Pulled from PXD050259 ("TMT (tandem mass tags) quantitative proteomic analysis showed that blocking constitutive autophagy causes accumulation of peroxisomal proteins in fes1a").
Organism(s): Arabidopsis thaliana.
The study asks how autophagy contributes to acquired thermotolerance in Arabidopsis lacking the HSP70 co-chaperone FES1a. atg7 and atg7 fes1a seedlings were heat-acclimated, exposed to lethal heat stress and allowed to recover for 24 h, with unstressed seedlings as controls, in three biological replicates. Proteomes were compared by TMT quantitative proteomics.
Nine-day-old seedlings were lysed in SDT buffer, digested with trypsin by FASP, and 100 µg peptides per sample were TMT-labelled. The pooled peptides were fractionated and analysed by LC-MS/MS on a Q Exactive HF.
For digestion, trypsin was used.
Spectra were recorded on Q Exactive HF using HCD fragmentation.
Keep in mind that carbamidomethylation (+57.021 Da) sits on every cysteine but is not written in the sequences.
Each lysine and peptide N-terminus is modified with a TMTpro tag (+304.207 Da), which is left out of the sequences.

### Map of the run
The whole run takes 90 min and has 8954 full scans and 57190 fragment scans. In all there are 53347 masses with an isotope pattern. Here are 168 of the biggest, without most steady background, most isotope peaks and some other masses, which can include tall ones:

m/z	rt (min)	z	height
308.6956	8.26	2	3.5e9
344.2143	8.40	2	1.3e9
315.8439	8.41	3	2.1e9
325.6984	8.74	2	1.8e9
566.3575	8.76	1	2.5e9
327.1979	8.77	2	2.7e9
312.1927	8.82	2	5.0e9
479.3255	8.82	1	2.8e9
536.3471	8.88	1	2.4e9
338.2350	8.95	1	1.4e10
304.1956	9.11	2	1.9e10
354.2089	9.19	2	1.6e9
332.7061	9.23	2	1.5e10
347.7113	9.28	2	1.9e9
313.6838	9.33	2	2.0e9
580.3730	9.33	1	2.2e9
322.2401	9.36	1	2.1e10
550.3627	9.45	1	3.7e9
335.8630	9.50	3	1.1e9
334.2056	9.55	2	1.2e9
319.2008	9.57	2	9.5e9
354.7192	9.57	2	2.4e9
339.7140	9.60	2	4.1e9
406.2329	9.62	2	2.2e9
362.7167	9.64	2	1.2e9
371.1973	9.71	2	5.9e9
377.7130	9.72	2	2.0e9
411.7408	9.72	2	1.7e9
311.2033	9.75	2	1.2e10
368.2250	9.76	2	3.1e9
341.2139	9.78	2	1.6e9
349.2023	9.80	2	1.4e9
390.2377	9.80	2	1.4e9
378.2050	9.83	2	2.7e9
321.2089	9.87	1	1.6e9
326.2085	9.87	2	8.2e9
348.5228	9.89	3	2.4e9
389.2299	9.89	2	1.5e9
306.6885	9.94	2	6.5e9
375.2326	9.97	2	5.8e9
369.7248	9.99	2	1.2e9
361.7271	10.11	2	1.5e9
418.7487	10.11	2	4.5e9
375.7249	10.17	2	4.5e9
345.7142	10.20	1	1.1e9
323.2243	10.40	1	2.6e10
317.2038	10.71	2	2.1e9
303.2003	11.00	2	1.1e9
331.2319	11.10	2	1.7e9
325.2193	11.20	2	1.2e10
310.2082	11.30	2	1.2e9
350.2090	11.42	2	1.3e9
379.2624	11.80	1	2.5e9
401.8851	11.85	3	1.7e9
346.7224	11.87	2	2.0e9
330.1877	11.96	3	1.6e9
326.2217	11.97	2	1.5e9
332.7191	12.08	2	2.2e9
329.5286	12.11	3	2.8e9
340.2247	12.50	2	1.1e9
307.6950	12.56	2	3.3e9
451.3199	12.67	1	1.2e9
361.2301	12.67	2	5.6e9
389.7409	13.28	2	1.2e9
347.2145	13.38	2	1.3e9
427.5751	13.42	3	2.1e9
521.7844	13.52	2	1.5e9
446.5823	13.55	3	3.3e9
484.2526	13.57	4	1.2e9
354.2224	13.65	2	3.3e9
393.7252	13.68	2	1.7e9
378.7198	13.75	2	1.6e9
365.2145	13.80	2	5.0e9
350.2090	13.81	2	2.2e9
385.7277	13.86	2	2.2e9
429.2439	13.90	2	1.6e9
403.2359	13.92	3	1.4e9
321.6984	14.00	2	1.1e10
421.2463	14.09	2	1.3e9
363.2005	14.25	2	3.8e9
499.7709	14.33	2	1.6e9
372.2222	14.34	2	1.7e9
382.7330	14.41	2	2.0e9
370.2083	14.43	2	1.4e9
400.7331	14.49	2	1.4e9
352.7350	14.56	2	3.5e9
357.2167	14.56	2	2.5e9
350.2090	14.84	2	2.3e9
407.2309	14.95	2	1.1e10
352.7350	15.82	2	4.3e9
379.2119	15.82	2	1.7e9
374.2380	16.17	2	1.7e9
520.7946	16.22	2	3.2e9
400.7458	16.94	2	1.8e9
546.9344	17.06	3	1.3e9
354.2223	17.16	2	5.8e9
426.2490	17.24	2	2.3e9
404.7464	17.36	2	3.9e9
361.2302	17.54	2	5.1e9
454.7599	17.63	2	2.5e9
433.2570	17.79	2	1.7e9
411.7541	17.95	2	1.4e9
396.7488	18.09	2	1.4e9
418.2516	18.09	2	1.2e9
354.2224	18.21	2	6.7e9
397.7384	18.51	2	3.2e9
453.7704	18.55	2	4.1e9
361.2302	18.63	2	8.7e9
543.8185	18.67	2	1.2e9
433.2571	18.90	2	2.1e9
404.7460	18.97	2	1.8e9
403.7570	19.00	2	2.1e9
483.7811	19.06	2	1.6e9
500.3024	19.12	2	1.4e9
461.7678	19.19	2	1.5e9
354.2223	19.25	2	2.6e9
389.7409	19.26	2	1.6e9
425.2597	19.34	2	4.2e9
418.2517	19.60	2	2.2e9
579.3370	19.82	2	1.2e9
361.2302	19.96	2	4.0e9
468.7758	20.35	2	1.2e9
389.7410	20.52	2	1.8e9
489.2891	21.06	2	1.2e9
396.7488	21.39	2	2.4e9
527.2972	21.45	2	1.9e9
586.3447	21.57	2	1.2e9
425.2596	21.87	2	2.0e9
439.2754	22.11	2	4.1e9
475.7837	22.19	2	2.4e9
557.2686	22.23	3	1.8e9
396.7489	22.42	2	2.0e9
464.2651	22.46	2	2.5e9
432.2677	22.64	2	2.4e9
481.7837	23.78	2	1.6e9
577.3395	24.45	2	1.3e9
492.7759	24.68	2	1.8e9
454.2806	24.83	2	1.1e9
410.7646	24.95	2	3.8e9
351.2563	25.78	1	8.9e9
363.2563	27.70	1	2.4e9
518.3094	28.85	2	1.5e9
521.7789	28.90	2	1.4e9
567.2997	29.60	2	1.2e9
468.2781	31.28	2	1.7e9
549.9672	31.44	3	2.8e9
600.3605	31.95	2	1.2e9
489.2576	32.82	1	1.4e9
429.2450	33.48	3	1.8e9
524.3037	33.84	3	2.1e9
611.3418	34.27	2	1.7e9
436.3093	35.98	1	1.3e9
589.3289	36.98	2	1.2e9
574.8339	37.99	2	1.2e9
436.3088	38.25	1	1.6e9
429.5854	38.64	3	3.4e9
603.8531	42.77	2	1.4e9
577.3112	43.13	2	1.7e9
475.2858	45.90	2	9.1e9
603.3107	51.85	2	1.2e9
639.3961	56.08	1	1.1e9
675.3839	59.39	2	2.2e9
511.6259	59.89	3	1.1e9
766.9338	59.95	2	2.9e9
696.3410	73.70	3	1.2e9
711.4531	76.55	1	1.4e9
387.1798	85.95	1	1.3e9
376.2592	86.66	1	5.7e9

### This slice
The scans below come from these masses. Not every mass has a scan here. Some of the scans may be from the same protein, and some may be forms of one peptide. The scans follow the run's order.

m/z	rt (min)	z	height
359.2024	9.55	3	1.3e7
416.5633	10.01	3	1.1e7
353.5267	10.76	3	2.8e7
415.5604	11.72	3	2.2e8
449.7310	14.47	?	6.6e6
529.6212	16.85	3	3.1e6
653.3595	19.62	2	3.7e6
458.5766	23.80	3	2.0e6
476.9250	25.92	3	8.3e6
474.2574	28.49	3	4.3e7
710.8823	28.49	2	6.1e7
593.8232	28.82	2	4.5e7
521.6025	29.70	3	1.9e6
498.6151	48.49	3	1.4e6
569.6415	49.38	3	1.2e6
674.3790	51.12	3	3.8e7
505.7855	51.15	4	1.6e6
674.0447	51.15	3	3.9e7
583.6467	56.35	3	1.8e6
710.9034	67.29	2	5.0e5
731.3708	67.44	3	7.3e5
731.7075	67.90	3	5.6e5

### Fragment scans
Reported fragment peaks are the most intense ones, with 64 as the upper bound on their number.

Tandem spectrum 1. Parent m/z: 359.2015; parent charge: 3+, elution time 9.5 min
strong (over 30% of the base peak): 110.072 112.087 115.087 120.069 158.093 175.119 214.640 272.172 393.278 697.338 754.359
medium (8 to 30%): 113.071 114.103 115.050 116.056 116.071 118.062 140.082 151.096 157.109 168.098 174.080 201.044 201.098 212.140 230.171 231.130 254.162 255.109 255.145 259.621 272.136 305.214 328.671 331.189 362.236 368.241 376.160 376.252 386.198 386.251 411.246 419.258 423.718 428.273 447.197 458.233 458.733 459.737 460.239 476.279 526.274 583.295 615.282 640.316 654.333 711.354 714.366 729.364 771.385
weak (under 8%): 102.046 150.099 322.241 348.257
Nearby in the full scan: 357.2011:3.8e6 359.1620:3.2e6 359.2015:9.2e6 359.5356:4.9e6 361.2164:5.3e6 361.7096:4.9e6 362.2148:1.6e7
Interpretation: GGGGDRPR
P(correct): 99%
Fragment ions:
m/z 175.119: y1
m/z 272.172: y2
m/z 428.273: y3
m/z 214.640: y3 2+
m/z 714.366: y7
m/z 362.236: b1
m/z 419.258: b2
m/z 476.279: b3
m/z 157.109: y1-H2O
m/z 158.093: y1-NH3
m/z 254.162: y2-H2O
m/z 255.145: y2-NH3
m/z 411.246: y3-NH3
m/z 526.274: y4-NH3
m/z 583.295: y5-NH3
m/z 640.316: y6-NH3
m/z 697.338: y7-NH3
m/z 112.087: immonium R-NH3
m/z 305.214: whole tag

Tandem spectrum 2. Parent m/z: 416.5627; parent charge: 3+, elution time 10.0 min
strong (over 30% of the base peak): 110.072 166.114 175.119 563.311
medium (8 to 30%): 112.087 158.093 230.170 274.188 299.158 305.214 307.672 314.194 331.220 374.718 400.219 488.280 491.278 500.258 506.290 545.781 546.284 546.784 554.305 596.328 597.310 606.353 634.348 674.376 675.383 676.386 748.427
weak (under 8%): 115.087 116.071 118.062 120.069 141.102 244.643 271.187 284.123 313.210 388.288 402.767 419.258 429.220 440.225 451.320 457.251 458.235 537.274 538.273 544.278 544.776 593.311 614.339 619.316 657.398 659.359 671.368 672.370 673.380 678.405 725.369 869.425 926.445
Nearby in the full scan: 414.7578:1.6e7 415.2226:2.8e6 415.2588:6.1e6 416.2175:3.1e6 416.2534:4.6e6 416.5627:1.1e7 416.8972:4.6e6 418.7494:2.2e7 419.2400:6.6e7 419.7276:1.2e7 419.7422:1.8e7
Interpretation: GGSGAPADRR
P(correct): 99%
Fragment ions:
m/z 175.119: y1
m/z 331.220: y2
m/z 166.114: y2 2+
m/z 614.339: y5
m/z 307.672: y5 2+
m/z 419.258: b2
m/z 506.290: b3
m/z 563.311: b4
m/z 634.348: b5
m/z 158.093: y1-NH3
m/z 313.210: y2-H2O
m/z 314.194: y2-NH3
m/z 429.220: y3-NH3
m/z 500.258: y4-NH3
m/z 596.328: y5-H2O
m/z 597.310: y5-NH3
m/z 299.158: y5-NH3 2+
m/z 725.369: y7-NH3
m/z 869.425: y9-NH3
m/z 488.280: b3-H2O
m/z 606.353: a5
m/z 284.123: int(PAD)
m/z 440.225: int(PADR)
m/z 112.087: immonium R-NH3
m/z 305.214: whole tag

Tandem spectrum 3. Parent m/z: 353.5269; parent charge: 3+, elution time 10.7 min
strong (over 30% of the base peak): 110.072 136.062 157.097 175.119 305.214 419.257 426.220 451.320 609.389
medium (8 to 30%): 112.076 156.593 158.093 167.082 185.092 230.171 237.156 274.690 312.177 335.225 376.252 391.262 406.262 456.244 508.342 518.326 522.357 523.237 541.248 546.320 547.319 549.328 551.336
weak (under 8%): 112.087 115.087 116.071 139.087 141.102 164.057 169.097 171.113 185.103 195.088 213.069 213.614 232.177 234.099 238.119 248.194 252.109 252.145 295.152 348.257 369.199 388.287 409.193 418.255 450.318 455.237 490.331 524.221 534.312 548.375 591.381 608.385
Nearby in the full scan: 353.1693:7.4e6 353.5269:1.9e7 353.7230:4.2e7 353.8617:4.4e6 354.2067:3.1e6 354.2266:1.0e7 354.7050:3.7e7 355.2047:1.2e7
Interpretation: NVDGGHR
P(correct): 99%
Fragment ions:
m/z 175.119: y1
m/z 312.177: y2
m/z 156.593: y2 2+
m/z 369.199: y3
m/z 185.103: y3 2+
m/z 426.220: y4
m/z 213.614: y4 2+
m/z 541.248: y5
m/z 419.257: b1
m/z 518.326: b2
m/z 158.093: y1-NH3
m/z 295.152: y2-NH3
m/z 409.193: y4-NH3
m/z 523.237: y5-H2O
m/z 524.221: y5-NH3
m/z 391.262: a1
m/z 490.331: a2
m/z 252.109: int(GGH)
m/z 110.072: immonium H
m/z 112.087: immonium R-NH3
m/z 305.214: whole tag

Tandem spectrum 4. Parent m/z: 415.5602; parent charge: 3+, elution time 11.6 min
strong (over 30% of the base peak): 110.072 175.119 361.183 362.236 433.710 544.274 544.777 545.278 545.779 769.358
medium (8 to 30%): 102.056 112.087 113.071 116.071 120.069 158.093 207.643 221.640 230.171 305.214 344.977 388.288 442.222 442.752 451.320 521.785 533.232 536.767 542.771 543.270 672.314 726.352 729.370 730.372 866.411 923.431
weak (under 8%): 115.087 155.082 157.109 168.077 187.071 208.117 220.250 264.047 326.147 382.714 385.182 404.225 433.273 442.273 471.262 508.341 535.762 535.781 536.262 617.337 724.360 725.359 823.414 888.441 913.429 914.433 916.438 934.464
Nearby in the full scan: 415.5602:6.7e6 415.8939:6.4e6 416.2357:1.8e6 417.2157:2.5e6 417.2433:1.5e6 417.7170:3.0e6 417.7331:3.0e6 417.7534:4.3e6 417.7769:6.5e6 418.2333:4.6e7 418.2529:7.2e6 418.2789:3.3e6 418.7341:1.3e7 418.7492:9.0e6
Interpretation: GPPRGDGER
P(correct): 75%
Other contenders: something unlisted (25%)
Fragment ions:
m/z 175.119: y1
m/z 361.183: y3
m/z 533.232: y5
m/z 442.222: y8 2+
m/z 362.236: b1
m/z 442.752: b6 2+
m/z 471.262: b7 2+
m/z 535.781: b8 2+
m/z 157.109: y1-H2O
m/z 158.093: y1-NH3
m/z 769.358: y7-NH3
m/z 385.182: y7-NH3 2+
m/z 866.411: y8-NH3
m/z 433.710: y8-NH3 2+
m/z 187.071: int(GE)
m/z 102.056: immonium E
m/z 112.087: immonium R-NH3
m/z 305.214: whole tag

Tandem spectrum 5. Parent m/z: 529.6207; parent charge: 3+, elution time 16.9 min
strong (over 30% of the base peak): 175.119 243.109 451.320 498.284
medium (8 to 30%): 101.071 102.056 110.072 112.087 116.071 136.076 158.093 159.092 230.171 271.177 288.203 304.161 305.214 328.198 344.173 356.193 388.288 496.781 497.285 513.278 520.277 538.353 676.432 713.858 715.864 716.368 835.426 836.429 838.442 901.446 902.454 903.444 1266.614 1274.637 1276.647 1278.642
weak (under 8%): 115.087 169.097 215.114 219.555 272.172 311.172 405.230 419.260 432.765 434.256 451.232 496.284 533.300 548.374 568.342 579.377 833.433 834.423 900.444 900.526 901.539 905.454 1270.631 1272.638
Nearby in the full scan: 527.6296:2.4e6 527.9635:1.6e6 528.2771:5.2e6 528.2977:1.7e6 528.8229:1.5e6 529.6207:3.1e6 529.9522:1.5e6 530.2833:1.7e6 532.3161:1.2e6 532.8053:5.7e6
Interpretation: ECEAGKER
P(correct): 75%
Other contenders: something unlisted (25%)
Fragment ions:
m/z 175.119: y1
m/z 304.161: y2
m/z 432.765: y5 2+
m/z 497.285: y6 2+
m/z 434.256: b1
m/z 158.093: y1-NH3
m/z 102.056: immonium E
m/z 112.087: immonium R-NH3
m/z 305.214: whole tag

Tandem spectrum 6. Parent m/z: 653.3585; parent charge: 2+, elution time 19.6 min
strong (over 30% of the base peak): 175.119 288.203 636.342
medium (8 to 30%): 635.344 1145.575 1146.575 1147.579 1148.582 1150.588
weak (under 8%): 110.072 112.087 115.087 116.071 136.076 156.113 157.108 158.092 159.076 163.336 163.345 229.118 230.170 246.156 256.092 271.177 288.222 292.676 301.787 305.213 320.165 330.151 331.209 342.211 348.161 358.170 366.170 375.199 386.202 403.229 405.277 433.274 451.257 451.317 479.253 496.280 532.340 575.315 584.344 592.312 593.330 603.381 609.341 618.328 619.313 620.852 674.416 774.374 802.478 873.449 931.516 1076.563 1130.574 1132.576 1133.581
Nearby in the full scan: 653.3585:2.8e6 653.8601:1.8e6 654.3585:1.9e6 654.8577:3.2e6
Interpretation: QVAAQEAER
P(correct): 99%
Fragment ions:
m/z 175.119: y1
m/z 375.199: y3
m/z 774.374: y7
m/z 873.449: y8
m/z 433.274: b1
m/z 532.340: b2
m/z 603.381: b3
m/z 674.416: b4
m/z 802.478: b5
m/z 931.516: b6
m/z 157.108: y1-H2O
m/z 158.092: y1-NH3
m/z 358.170: y3-NH3
m/z 405.277: a1
m/z 112.087: immonium R-NH3
m/z 305.213: whole tag

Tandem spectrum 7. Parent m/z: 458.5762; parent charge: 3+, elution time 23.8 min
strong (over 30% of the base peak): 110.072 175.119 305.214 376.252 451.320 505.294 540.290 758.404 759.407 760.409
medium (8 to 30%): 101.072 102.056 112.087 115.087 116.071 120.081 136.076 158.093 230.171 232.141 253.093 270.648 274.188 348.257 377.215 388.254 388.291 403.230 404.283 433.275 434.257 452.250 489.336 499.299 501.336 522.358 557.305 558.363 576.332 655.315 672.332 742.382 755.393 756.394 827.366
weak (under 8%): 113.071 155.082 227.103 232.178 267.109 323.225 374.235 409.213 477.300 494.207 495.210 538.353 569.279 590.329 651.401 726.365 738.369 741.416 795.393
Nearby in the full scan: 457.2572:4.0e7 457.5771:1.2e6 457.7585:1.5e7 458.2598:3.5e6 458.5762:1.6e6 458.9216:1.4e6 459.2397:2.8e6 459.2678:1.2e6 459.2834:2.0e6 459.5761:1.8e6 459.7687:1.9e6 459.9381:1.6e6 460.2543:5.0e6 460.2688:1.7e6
Interpretation: EWVDHLDR
P(correct): 80%
Other contenders: something unlisted (20%)
Fragment ions:
m/z 175.119: y1
m/z 403.230: y3
m/z 540.290: y4
m/z 270.648: y4 2+
m/z 655.315: y5
m/z 434.257: b1
m/z 158.093: y1-NH3
m/z 102.056: immonium E
m/z 110.072: immonium H
m/z 112.087: immonium R-NH3
m/z 305.214: whole tag

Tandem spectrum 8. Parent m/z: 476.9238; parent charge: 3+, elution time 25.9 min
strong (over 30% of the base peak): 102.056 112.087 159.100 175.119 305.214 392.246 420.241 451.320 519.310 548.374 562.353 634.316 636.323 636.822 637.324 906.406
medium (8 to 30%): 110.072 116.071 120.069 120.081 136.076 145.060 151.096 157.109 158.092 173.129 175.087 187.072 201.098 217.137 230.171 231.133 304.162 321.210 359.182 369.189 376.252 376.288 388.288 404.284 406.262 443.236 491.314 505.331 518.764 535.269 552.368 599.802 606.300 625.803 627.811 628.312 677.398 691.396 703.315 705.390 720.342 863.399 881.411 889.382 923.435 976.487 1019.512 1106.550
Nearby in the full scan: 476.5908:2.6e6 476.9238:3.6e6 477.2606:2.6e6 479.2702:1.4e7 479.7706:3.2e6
Interpretation: SLGENYRER via the M+1 peak
P(correct): 99%
Fragment ions:
m/z 175.119: y1
m/z 304.162: y2
m/z 369.189: y5 2+
m/z 923.435: y7
m/z 518.764: y8 2+
m/z 392.246: b1
m/z 505.331: b2
m/z 562.353: b3
m/z 691.396: b4
m/z 157.109: y1-H2O
m/z 158.092: y1-NH3
m/z 443.236: y3-NH3
m/z 606.300: y4-NH3
m/z 720.342: y5-NH3
m/z 906.406: y7-NH3
m/z 102.056: immonium E
m/z 112.087: immonium R-NH3
m/z 136.076: immonium Y
m/z 305.214: whole tag

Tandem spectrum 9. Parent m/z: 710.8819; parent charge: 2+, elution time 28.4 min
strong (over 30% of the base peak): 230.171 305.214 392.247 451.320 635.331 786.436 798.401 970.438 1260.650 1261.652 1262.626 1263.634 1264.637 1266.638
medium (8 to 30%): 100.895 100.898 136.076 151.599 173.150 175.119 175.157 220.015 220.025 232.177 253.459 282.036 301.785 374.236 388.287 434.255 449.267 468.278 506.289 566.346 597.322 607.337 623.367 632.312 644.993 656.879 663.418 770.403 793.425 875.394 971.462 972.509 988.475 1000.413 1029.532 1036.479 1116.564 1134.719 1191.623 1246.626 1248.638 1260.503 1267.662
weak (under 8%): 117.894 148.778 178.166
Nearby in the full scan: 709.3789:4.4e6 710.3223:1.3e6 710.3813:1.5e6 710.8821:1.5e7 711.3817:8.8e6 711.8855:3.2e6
Interpretation: SGGEYGDK
P(correct): 99%
Fragment ions:
m/z 451.320: y1
m/z 566.346: y2
m/z 623.367: y3
m/z 786.436: y4
m/z 972.509: y6
m/z 392.247: b1
m/z 449.267: b2
m/z 506.289: b3
m/z 635.331: b4
m/z 798.401: b5
m/z 970.438: b7
m/z 607.337: a4
m/z 770.403: a5
m/z 136.076: immonium Y
m/z 305.214: whole tag

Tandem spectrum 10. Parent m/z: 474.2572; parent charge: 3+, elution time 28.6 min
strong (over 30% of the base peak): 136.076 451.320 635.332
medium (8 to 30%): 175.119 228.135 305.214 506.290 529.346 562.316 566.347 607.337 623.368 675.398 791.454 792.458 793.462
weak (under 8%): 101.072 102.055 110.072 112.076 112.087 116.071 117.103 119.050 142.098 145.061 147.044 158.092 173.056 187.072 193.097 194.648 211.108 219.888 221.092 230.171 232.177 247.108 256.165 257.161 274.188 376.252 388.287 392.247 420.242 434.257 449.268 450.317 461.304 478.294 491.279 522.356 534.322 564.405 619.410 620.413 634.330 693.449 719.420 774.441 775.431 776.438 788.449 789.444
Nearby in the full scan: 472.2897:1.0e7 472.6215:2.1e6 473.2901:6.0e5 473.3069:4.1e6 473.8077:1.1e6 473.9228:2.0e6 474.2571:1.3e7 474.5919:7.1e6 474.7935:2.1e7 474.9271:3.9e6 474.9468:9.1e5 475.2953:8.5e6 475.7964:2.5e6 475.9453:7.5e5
The same neutral mass as scan 9, in a different charge state and at about the same time. Shared peaks include scan 9's b1, b2, b3, b4, y1, y2 and y3.
Interpretation: SGGEYGDK
P(correct): 99%
Fragment ions:
m/z 451.320: y1
m/z 566.347: y2
m/z 623.368: y3
m/z 392.247: b1
m/z 449.268: b2
m/z 506.290: b3
m/z 635.332: b4
m/z 478.294: a3
m/z 607.337: a4
m/z 145.061: int(GD-CO)
m/z 173.056: int(GD)
m/z 187.072: int(GE)
m/z 193.097: int(YG-CO)
m/z 221.092: int(YG)
m/z 102.055: immonium E
m/z 136.076: immonium Y
m/z 305.214: whole tag

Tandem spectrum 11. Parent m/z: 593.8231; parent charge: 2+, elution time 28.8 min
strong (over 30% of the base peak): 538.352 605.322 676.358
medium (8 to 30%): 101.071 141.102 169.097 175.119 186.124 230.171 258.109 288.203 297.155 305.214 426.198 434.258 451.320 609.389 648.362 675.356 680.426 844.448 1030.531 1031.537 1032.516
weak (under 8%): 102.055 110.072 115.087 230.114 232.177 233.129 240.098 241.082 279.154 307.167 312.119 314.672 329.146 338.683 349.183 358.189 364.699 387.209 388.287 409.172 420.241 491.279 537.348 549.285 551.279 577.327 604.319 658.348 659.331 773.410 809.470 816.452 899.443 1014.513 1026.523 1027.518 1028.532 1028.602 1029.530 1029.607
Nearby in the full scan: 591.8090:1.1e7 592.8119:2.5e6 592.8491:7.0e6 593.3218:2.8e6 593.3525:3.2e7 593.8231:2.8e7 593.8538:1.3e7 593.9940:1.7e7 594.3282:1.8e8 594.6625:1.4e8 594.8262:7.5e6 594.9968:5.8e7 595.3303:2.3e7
Interpretation: YSQSEIR
P(correct): 45%
Other contenders: something unlisted (55%)
Fragment ions:
m/z 175.119: y1
m/z 288.203: y2
m/z 899.443: b5
m/z 101.071: immonium Q
m/z 102.055: immonium E
m/z 305.214: whole tag
Apparently also in the isolation window: EGNAPAQEAASK [z=3] - y1 451.320, b2 491.279, y2 538.352, b3 605.322, y3 609.389, b4 676.358, y4 680.426, b5 773.410, y5 809.470, b6 844.448

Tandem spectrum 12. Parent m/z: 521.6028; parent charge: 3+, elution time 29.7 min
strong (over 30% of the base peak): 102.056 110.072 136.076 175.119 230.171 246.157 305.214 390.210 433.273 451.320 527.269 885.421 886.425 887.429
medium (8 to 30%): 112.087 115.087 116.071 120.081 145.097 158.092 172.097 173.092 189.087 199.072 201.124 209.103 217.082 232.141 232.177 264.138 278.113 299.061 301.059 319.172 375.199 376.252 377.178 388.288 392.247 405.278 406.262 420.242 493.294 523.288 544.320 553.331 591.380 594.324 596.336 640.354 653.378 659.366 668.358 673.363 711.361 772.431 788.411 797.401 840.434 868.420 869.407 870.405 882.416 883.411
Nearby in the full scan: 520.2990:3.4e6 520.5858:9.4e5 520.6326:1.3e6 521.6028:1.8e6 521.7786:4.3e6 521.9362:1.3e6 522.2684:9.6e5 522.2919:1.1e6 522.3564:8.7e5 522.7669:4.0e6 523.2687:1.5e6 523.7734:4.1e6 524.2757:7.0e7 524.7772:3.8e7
Interpretation: AM[Oxidation]AEEALHASGR
P(correct): 99%
Fragment ions:
m/z 175.119: y1
m/z 232.141: y2
m/z 319.172: y3
m/z 390.210: y4
m/z 527.269: y5
m/z 264.138: y5 2+
m/z 640.354: y6
m/z 840.434: y8
m/z 376.252: b1
m/z 523.288: b2
m/z 594.324: b3
m/z 158.092: y1-NH3
m/z 659.366: b4-CH4SO
m/z 788.411: b5-CH4SO
m/z 102.056: immonium E
m/z 110.072: immonium H
m/z 112.087: immonium R-NH3
m/z 305.214: whole tag

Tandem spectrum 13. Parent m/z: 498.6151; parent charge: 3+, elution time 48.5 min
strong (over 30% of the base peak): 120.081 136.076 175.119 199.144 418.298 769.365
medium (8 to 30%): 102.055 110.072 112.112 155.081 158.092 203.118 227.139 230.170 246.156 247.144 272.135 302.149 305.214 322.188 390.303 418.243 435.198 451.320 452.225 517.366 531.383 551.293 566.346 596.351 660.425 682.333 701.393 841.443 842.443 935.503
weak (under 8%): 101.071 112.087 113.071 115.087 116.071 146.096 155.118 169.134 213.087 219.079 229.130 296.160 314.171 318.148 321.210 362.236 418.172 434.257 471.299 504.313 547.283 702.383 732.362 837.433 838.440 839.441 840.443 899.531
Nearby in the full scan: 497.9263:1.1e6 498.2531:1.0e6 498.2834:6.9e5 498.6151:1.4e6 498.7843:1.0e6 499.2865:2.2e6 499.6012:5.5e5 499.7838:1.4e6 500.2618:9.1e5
Interpretation: LLETGQEATAR via the M+1 peak
P(correct): 99%
Fragment ions:
m/z 175.119: y1
m/z 246.156: y2
m/z 418.243: y4
m/z 547.283: y5
m/z 732.362: y7
m/z 418.298: b1
m/z 531.383: b2
m/z 660.425: b3
m/z 158.092: y1-NH3
m/z 229.130: y2-NH3
m/z 390.303: a1
m/z 101.071: immonium Q
m/z 102.055: immonium E
m/z 112.087: immonium R-NH3
m/z 305.214: whole tag

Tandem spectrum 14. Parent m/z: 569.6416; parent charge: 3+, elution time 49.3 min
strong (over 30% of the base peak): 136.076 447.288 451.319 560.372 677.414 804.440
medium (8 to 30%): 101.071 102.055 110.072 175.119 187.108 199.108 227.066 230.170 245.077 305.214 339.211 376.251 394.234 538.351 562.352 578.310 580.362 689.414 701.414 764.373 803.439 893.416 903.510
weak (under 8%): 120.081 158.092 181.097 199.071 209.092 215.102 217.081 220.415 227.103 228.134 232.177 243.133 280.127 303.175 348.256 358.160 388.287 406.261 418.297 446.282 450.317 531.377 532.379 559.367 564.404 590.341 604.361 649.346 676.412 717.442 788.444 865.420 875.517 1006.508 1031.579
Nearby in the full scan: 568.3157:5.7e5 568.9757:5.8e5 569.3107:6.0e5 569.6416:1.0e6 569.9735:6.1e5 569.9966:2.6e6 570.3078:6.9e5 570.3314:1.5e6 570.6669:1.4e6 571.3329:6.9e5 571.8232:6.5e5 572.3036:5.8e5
Interpretation: TGDADELYSK
P(correct): 99%
Fragment ions:
m/z 451.319: y1
m/z 538.351: y2
m/z 701.414: y3
m/z 406.261: b1
m/z 578.310: b3
m/z 649.346: b4
m/z 764.373: b5
m/z 893.416: b6
m/z 1006.508: b7
m/z 865.420: a6
m/z 358.160: int(DEL)
m/z 102.055: immonium E
m/z 136.076: immonium Y
m/z 305.214: whole tag
Apparently also in the isolation window: AAIEDVQPEK [z=3] - b2 447.288, b3 560.372, y2 580.362, y3 677.414, b4 689.414, b5 804.440, b6 903.510

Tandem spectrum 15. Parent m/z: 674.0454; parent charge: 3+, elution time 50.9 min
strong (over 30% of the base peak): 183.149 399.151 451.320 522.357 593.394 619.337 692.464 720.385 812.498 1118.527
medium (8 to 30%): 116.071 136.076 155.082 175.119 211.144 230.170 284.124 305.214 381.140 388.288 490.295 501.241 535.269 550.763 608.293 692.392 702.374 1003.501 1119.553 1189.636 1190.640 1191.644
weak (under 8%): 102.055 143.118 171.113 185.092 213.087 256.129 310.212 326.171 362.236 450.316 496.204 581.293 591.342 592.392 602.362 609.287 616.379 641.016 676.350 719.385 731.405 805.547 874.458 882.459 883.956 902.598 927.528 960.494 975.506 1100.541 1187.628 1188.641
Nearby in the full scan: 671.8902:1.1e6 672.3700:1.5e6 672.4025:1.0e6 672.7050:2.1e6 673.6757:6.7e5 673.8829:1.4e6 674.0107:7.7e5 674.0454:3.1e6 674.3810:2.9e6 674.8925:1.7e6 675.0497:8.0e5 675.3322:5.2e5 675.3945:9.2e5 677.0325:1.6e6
Interpretation: GQETPGEDPIVAAK
P(correct): 99%
Fragment ions:
m/z 451.320: y1
m/z 522.357: y2
m/z 593.394: y3
m/z 692.464: y4
m/z 805.547: y5
m/z 902.598: y6
m/z 362.236: b1
m/z 490.295: b2
m/z 619.337: b3
m/z 720.385: b4
m/z 874.458: b6
m/z 1003.501: b7
m/z 1118.527: b8
m/z 692.392: y11-H2O 2+
m/z 702.374: b4-H2O
m/z 591.342: a3
m/z 975.506: a7
m/z 143.118: int(VA-CO)
m/z 155.082: int(PG)
m/z 171.113: int(VA)
m/z 183.149: int(PI-CO)
m/z 185.092: int(DP-CO)
m/z 211.144: int(PI)
m/z 213.087: int(DP)
m/z 256.129: int(TPG)
m/z 284.124: int(PGE)
m/z 310.212: int(PIV)
m/z 326.171: int(DPI)
m/z 399.151: int(PGED)
m/z 496.204: int(PGEDP)
m/z 609.287: int(PGEDPI)
m/z 102.055: immonium E
m/z 305.214: whole tag

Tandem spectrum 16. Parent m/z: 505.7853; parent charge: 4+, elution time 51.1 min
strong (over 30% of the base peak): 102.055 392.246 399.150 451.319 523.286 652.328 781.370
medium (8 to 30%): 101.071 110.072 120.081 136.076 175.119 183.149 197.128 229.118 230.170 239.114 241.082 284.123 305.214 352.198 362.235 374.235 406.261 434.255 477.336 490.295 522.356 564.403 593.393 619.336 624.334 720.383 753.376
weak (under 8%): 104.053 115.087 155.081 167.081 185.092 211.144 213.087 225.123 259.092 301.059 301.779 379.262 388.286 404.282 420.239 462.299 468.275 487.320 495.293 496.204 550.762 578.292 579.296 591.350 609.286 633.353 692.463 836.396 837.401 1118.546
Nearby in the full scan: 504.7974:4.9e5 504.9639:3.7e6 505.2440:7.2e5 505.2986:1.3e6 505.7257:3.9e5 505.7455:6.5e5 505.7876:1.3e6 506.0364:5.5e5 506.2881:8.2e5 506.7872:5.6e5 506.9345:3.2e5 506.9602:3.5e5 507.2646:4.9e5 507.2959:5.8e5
Same neutral mass as scan 15, in a different charge state and at about the same time. Recurring here: that scan's b1, b2, b3, b4, y1, y2, y3 and y4.
Interpretation: GQETPGEDPIVAAK
P(correct): 99%
Fragment ions:
m/z 451.319: y1
m/z 522.356: y2
m/z 593.393: y3
m/z 692.463: y4
m/z 362.235: b1
m/z 490.295: b2
m/z 619.336: b3
m/z 720.383: b4
m/z 462.299: a2
m/z 284.123: int(PGE)
m/z 399.150: int(PGED)
m/z 496.204: int(PGEDP)
m/z 609.286: int(PGEDPI)
m/z 101.071: immonium Q
m/z 102.055: immonium E
m/z 305.214: whole tag

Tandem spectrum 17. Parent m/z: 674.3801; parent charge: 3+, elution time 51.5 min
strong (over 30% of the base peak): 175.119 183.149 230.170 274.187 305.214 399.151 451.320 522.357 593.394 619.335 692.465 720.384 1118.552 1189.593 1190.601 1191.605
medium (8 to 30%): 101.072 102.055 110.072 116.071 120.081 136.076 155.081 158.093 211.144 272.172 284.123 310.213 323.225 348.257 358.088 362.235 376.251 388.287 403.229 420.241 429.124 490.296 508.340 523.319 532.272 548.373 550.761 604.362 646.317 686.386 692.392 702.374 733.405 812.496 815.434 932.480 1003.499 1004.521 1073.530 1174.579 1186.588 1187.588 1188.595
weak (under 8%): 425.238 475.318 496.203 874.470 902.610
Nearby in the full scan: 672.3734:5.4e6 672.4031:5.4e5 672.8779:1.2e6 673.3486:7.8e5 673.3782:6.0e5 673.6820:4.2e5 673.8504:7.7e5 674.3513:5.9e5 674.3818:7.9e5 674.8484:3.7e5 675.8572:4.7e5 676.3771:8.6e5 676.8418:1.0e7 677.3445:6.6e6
Interpretation: GQETPGEDPIVAAK via the M+1 peak
P(correct): 99%
Fragment ions:
m/z 451.320: y1
m/z 522.357: y2
m/z 593.394: y3
m/z 692.465: y4
m/z 902.610: y6
m/z 362.235: b1
m/z 490.296: b2
m/z 619.335: b3
m/z 720.384: b4
m/z 874.470: b6
m/z 1003.499: b7
m/z 692.392: y11-H2O 2+
m/z 702.374: b4-H2O
m/z 284.123: int(PGE)
m/z 310.213: int(PIV)
m/z 399.151: int(PGED)
m/z 425.238: int(DPIV)
m/z 496.203: int(PGEDP)
m/z 101.072: immonium Q
m/z 102.055: immonium E
m/z 305.214: whole tag

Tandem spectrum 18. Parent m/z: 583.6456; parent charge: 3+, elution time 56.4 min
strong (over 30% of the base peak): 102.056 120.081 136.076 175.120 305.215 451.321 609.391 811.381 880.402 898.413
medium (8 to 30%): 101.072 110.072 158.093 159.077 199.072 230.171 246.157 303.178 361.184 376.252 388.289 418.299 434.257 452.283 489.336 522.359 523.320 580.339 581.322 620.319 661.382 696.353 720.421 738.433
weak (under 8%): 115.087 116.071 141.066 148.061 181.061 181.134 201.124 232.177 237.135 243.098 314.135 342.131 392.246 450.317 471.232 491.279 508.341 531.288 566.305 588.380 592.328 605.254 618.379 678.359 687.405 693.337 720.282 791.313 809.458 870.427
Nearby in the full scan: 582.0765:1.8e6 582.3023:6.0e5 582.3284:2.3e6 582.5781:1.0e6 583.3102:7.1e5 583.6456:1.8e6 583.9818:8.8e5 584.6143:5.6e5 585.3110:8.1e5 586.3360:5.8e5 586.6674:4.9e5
Interpretation: FEDDSIESAK
P(correct): 99%
Fragment ions:
m/z 451.321: y1
m/z 522.359: y2
m/z 609.391: y3
m/z 738.433: y4
m/z 452.283: b1
m/z 581.322: b2
m/z 696.353: b3
m/z 811.381: b4
m/z 898.413: b5
m/z 720.421: y4-H2O
m/z 880.402: b5-H2O
m/z 141.066: int(SA-H2O)
m/z 159.077: int(SA)
m/z 201.124: int(SI)
m/z 102.056: immonium E
m/z 120.081: immonium F
m/z 305.215: whole tag

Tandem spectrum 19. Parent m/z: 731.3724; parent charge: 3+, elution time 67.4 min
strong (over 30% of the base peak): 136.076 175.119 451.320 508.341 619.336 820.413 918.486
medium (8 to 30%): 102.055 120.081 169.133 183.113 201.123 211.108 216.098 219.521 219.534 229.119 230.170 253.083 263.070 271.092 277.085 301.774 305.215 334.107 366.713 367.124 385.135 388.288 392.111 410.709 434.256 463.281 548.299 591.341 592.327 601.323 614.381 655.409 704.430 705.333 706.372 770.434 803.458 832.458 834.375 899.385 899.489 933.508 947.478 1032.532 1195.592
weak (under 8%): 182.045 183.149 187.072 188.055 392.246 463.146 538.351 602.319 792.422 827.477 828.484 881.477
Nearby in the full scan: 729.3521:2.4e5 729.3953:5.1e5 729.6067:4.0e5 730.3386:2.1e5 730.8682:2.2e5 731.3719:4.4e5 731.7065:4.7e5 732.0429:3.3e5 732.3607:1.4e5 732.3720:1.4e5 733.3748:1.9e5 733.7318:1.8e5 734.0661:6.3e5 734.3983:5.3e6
Interpretation: ENAIADM[Oxidation]EVEDFGK
P(correct): 99%
Fragment ions:
m/z 451.320: y1
m/z 508.341: y2
m/z 655.409: y3
m/z 770.434: y4
m/z 434.256: b1
m/z 548.299: b2
m/z 619.336: b3
m/z 803.458: b5
m/z 918.486: b6
m/z 881.477: y5-H2O
m/z 601.323: b3-H2O
m/z 591.341: a3
m/z 334.107: int(ADM[Oxidation])
m/z 392.111: int(DM[Oxidation]E)
m/z 463.146: int(ADM[Oxidation]E)
m/z 102.055: immonium E
m/z 120.081: immonium F
m/z 305.215: whole tag

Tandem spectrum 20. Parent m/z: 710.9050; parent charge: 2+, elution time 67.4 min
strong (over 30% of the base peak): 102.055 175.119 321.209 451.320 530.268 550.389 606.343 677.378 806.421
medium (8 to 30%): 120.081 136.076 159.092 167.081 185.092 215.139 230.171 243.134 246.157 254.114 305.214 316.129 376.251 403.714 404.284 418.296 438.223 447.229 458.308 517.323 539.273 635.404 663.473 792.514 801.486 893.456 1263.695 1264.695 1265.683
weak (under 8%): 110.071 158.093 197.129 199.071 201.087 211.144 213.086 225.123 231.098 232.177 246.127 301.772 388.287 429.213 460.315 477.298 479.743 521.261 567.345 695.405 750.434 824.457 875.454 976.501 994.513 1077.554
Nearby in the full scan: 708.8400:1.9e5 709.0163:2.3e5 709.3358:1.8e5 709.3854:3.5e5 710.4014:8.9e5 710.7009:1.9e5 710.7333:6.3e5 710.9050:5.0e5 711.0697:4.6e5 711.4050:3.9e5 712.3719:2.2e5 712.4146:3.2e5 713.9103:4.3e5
Interpretation: EADALEISLR
P(correct): 30%
Other contenders: something unlisted (70%)
Fragment ions:
m/z 175.119: y1
m/z 801.486: y7
m/z 158.093: y1-NH3
m/z 477.298: a2
m/z 102.055: immonium E
m/z 305.214: whole tag

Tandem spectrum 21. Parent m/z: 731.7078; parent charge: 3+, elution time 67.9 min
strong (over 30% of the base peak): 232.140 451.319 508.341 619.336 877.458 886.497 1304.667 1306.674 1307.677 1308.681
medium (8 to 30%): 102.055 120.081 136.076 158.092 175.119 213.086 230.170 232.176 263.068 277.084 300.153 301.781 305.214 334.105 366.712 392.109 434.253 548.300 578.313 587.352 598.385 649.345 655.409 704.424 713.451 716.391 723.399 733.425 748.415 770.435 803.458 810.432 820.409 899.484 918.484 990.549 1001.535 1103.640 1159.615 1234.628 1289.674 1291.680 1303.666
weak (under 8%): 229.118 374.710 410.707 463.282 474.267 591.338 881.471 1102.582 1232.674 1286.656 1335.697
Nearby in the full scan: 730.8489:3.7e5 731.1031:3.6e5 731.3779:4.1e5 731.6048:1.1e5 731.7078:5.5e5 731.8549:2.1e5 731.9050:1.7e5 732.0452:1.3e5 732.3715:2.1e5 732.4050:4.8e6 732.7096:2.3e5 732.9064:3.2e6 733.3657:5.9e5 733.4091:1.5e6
Interpretation: ENAIADM[Oxidation]EVEDFGK via the M+1 peak
P(correct): 99%
Fragment ions:
m/z 451.319: y1
m/z 508.341: y2
m/z 655.409: y3
m/z 770.435: y4
m/z 899.484: y5
m/z 434.253: b1
m/z 548.300: b2
m/z 619.336: b3
m/z 803.458: b5
m/z 918.484: b6
m/z 881.471: y5-H2O
m/z 591.338: a3
m/z 300.153: int(IAD)
m/z 334.105: int(ADM[Oxidation])
m/z 392.109: int(DM[Oxidation]E)
m/z 102.055: immonium E
m/z 120.081: immonium F
m/z 305.214: whole tag

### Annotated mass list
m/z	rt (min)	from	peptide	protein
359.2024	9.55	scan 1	GGGGDRPR	RPS10B
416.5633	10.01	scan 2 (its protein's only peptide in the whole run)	GGSGAPADRR	TAP46 (rests on one peptide)
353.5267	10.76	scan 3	NVDGGHR	PHB6 (or a close relative)
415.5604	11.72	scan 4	GPPRGDGER (uncertain)	RPS10B, if the peptide is right
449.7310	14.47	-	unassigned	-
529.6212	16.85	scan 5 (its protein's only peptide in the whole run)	ECEAGKER (uncertain)	ALF4, if the peptide is right (rests on one peptide)
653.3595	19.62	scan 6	QVAAQEAER	PHB6 (or a close relative)
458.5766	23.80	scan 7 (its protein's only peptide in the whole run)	EWVDHLDR (uncertain)	At2g30320, if the peptide is right (rests on one peptide)
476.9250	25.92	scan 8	SLGENYRER via the M+1 peak	PHB6
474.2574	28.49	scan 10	SGGEYGDK	RPS10B
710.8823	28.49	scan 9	SGGEYGDK	RPS10B
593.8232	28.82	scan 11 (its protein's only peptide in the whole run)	YSQSEIR (only a guess)	UCH2, if the peptide is right (rests on one peptide)
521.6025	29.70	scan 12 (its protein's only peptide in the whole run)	AM[Oxidation]AEEALHASGR	Protein kinase superfamily protein (F4JRQ4) (rests on one peptide)
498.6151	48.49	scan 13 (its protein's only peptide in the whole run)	LLETGQEATAR via the M+1 peak	ISTL1 (rests on one peptide)
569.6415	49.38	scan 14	TGDADELYSK	T13M11.5
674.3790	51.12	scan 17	GQETPGEDPIVAAK via the M+1 peak	BXL1
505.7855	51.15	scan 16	GQETPGEDPIVAAK	BXL1
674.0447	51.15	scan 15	GQETPGEDPIVAAK	BXL1
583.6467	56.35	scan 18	FEDDSIESAK	CDC73
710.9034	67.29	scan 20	EADALEISLR (only a guess)	T13M11.5, if the peptide is right
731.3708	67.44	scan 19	ENAIADM[Oxidation]EVEDFGK	CDC73
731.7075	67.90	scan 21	ENAIADM[Oxidation]EVEDFGK via the M+1 peak	CDC73

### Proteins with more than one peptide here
- Scans 1, 9 and 10: 2 peptides of Small ribosomal subunit protein eS10y (RPS10B, Q9FFS8). These scans cover residues 104-111 and 134-141 of its 180 residues. Scan 4 may belong here too.
- Scans 3, 6 and 8: 3 peptides of Prohibitin-6, mitochondrial (PHB6, Q9SIL6). These scans cover residues 36-42, 116-124 and 194-202 of its 286 residues. 2 of the peptides could also come from a close relative.
- Scans 18, 19 and 21: 2 peptides of Protein CDC73 homolog (CDC73, Q9LJ87). These scans cover residues 135-148 and 365-374 of its 415 residues.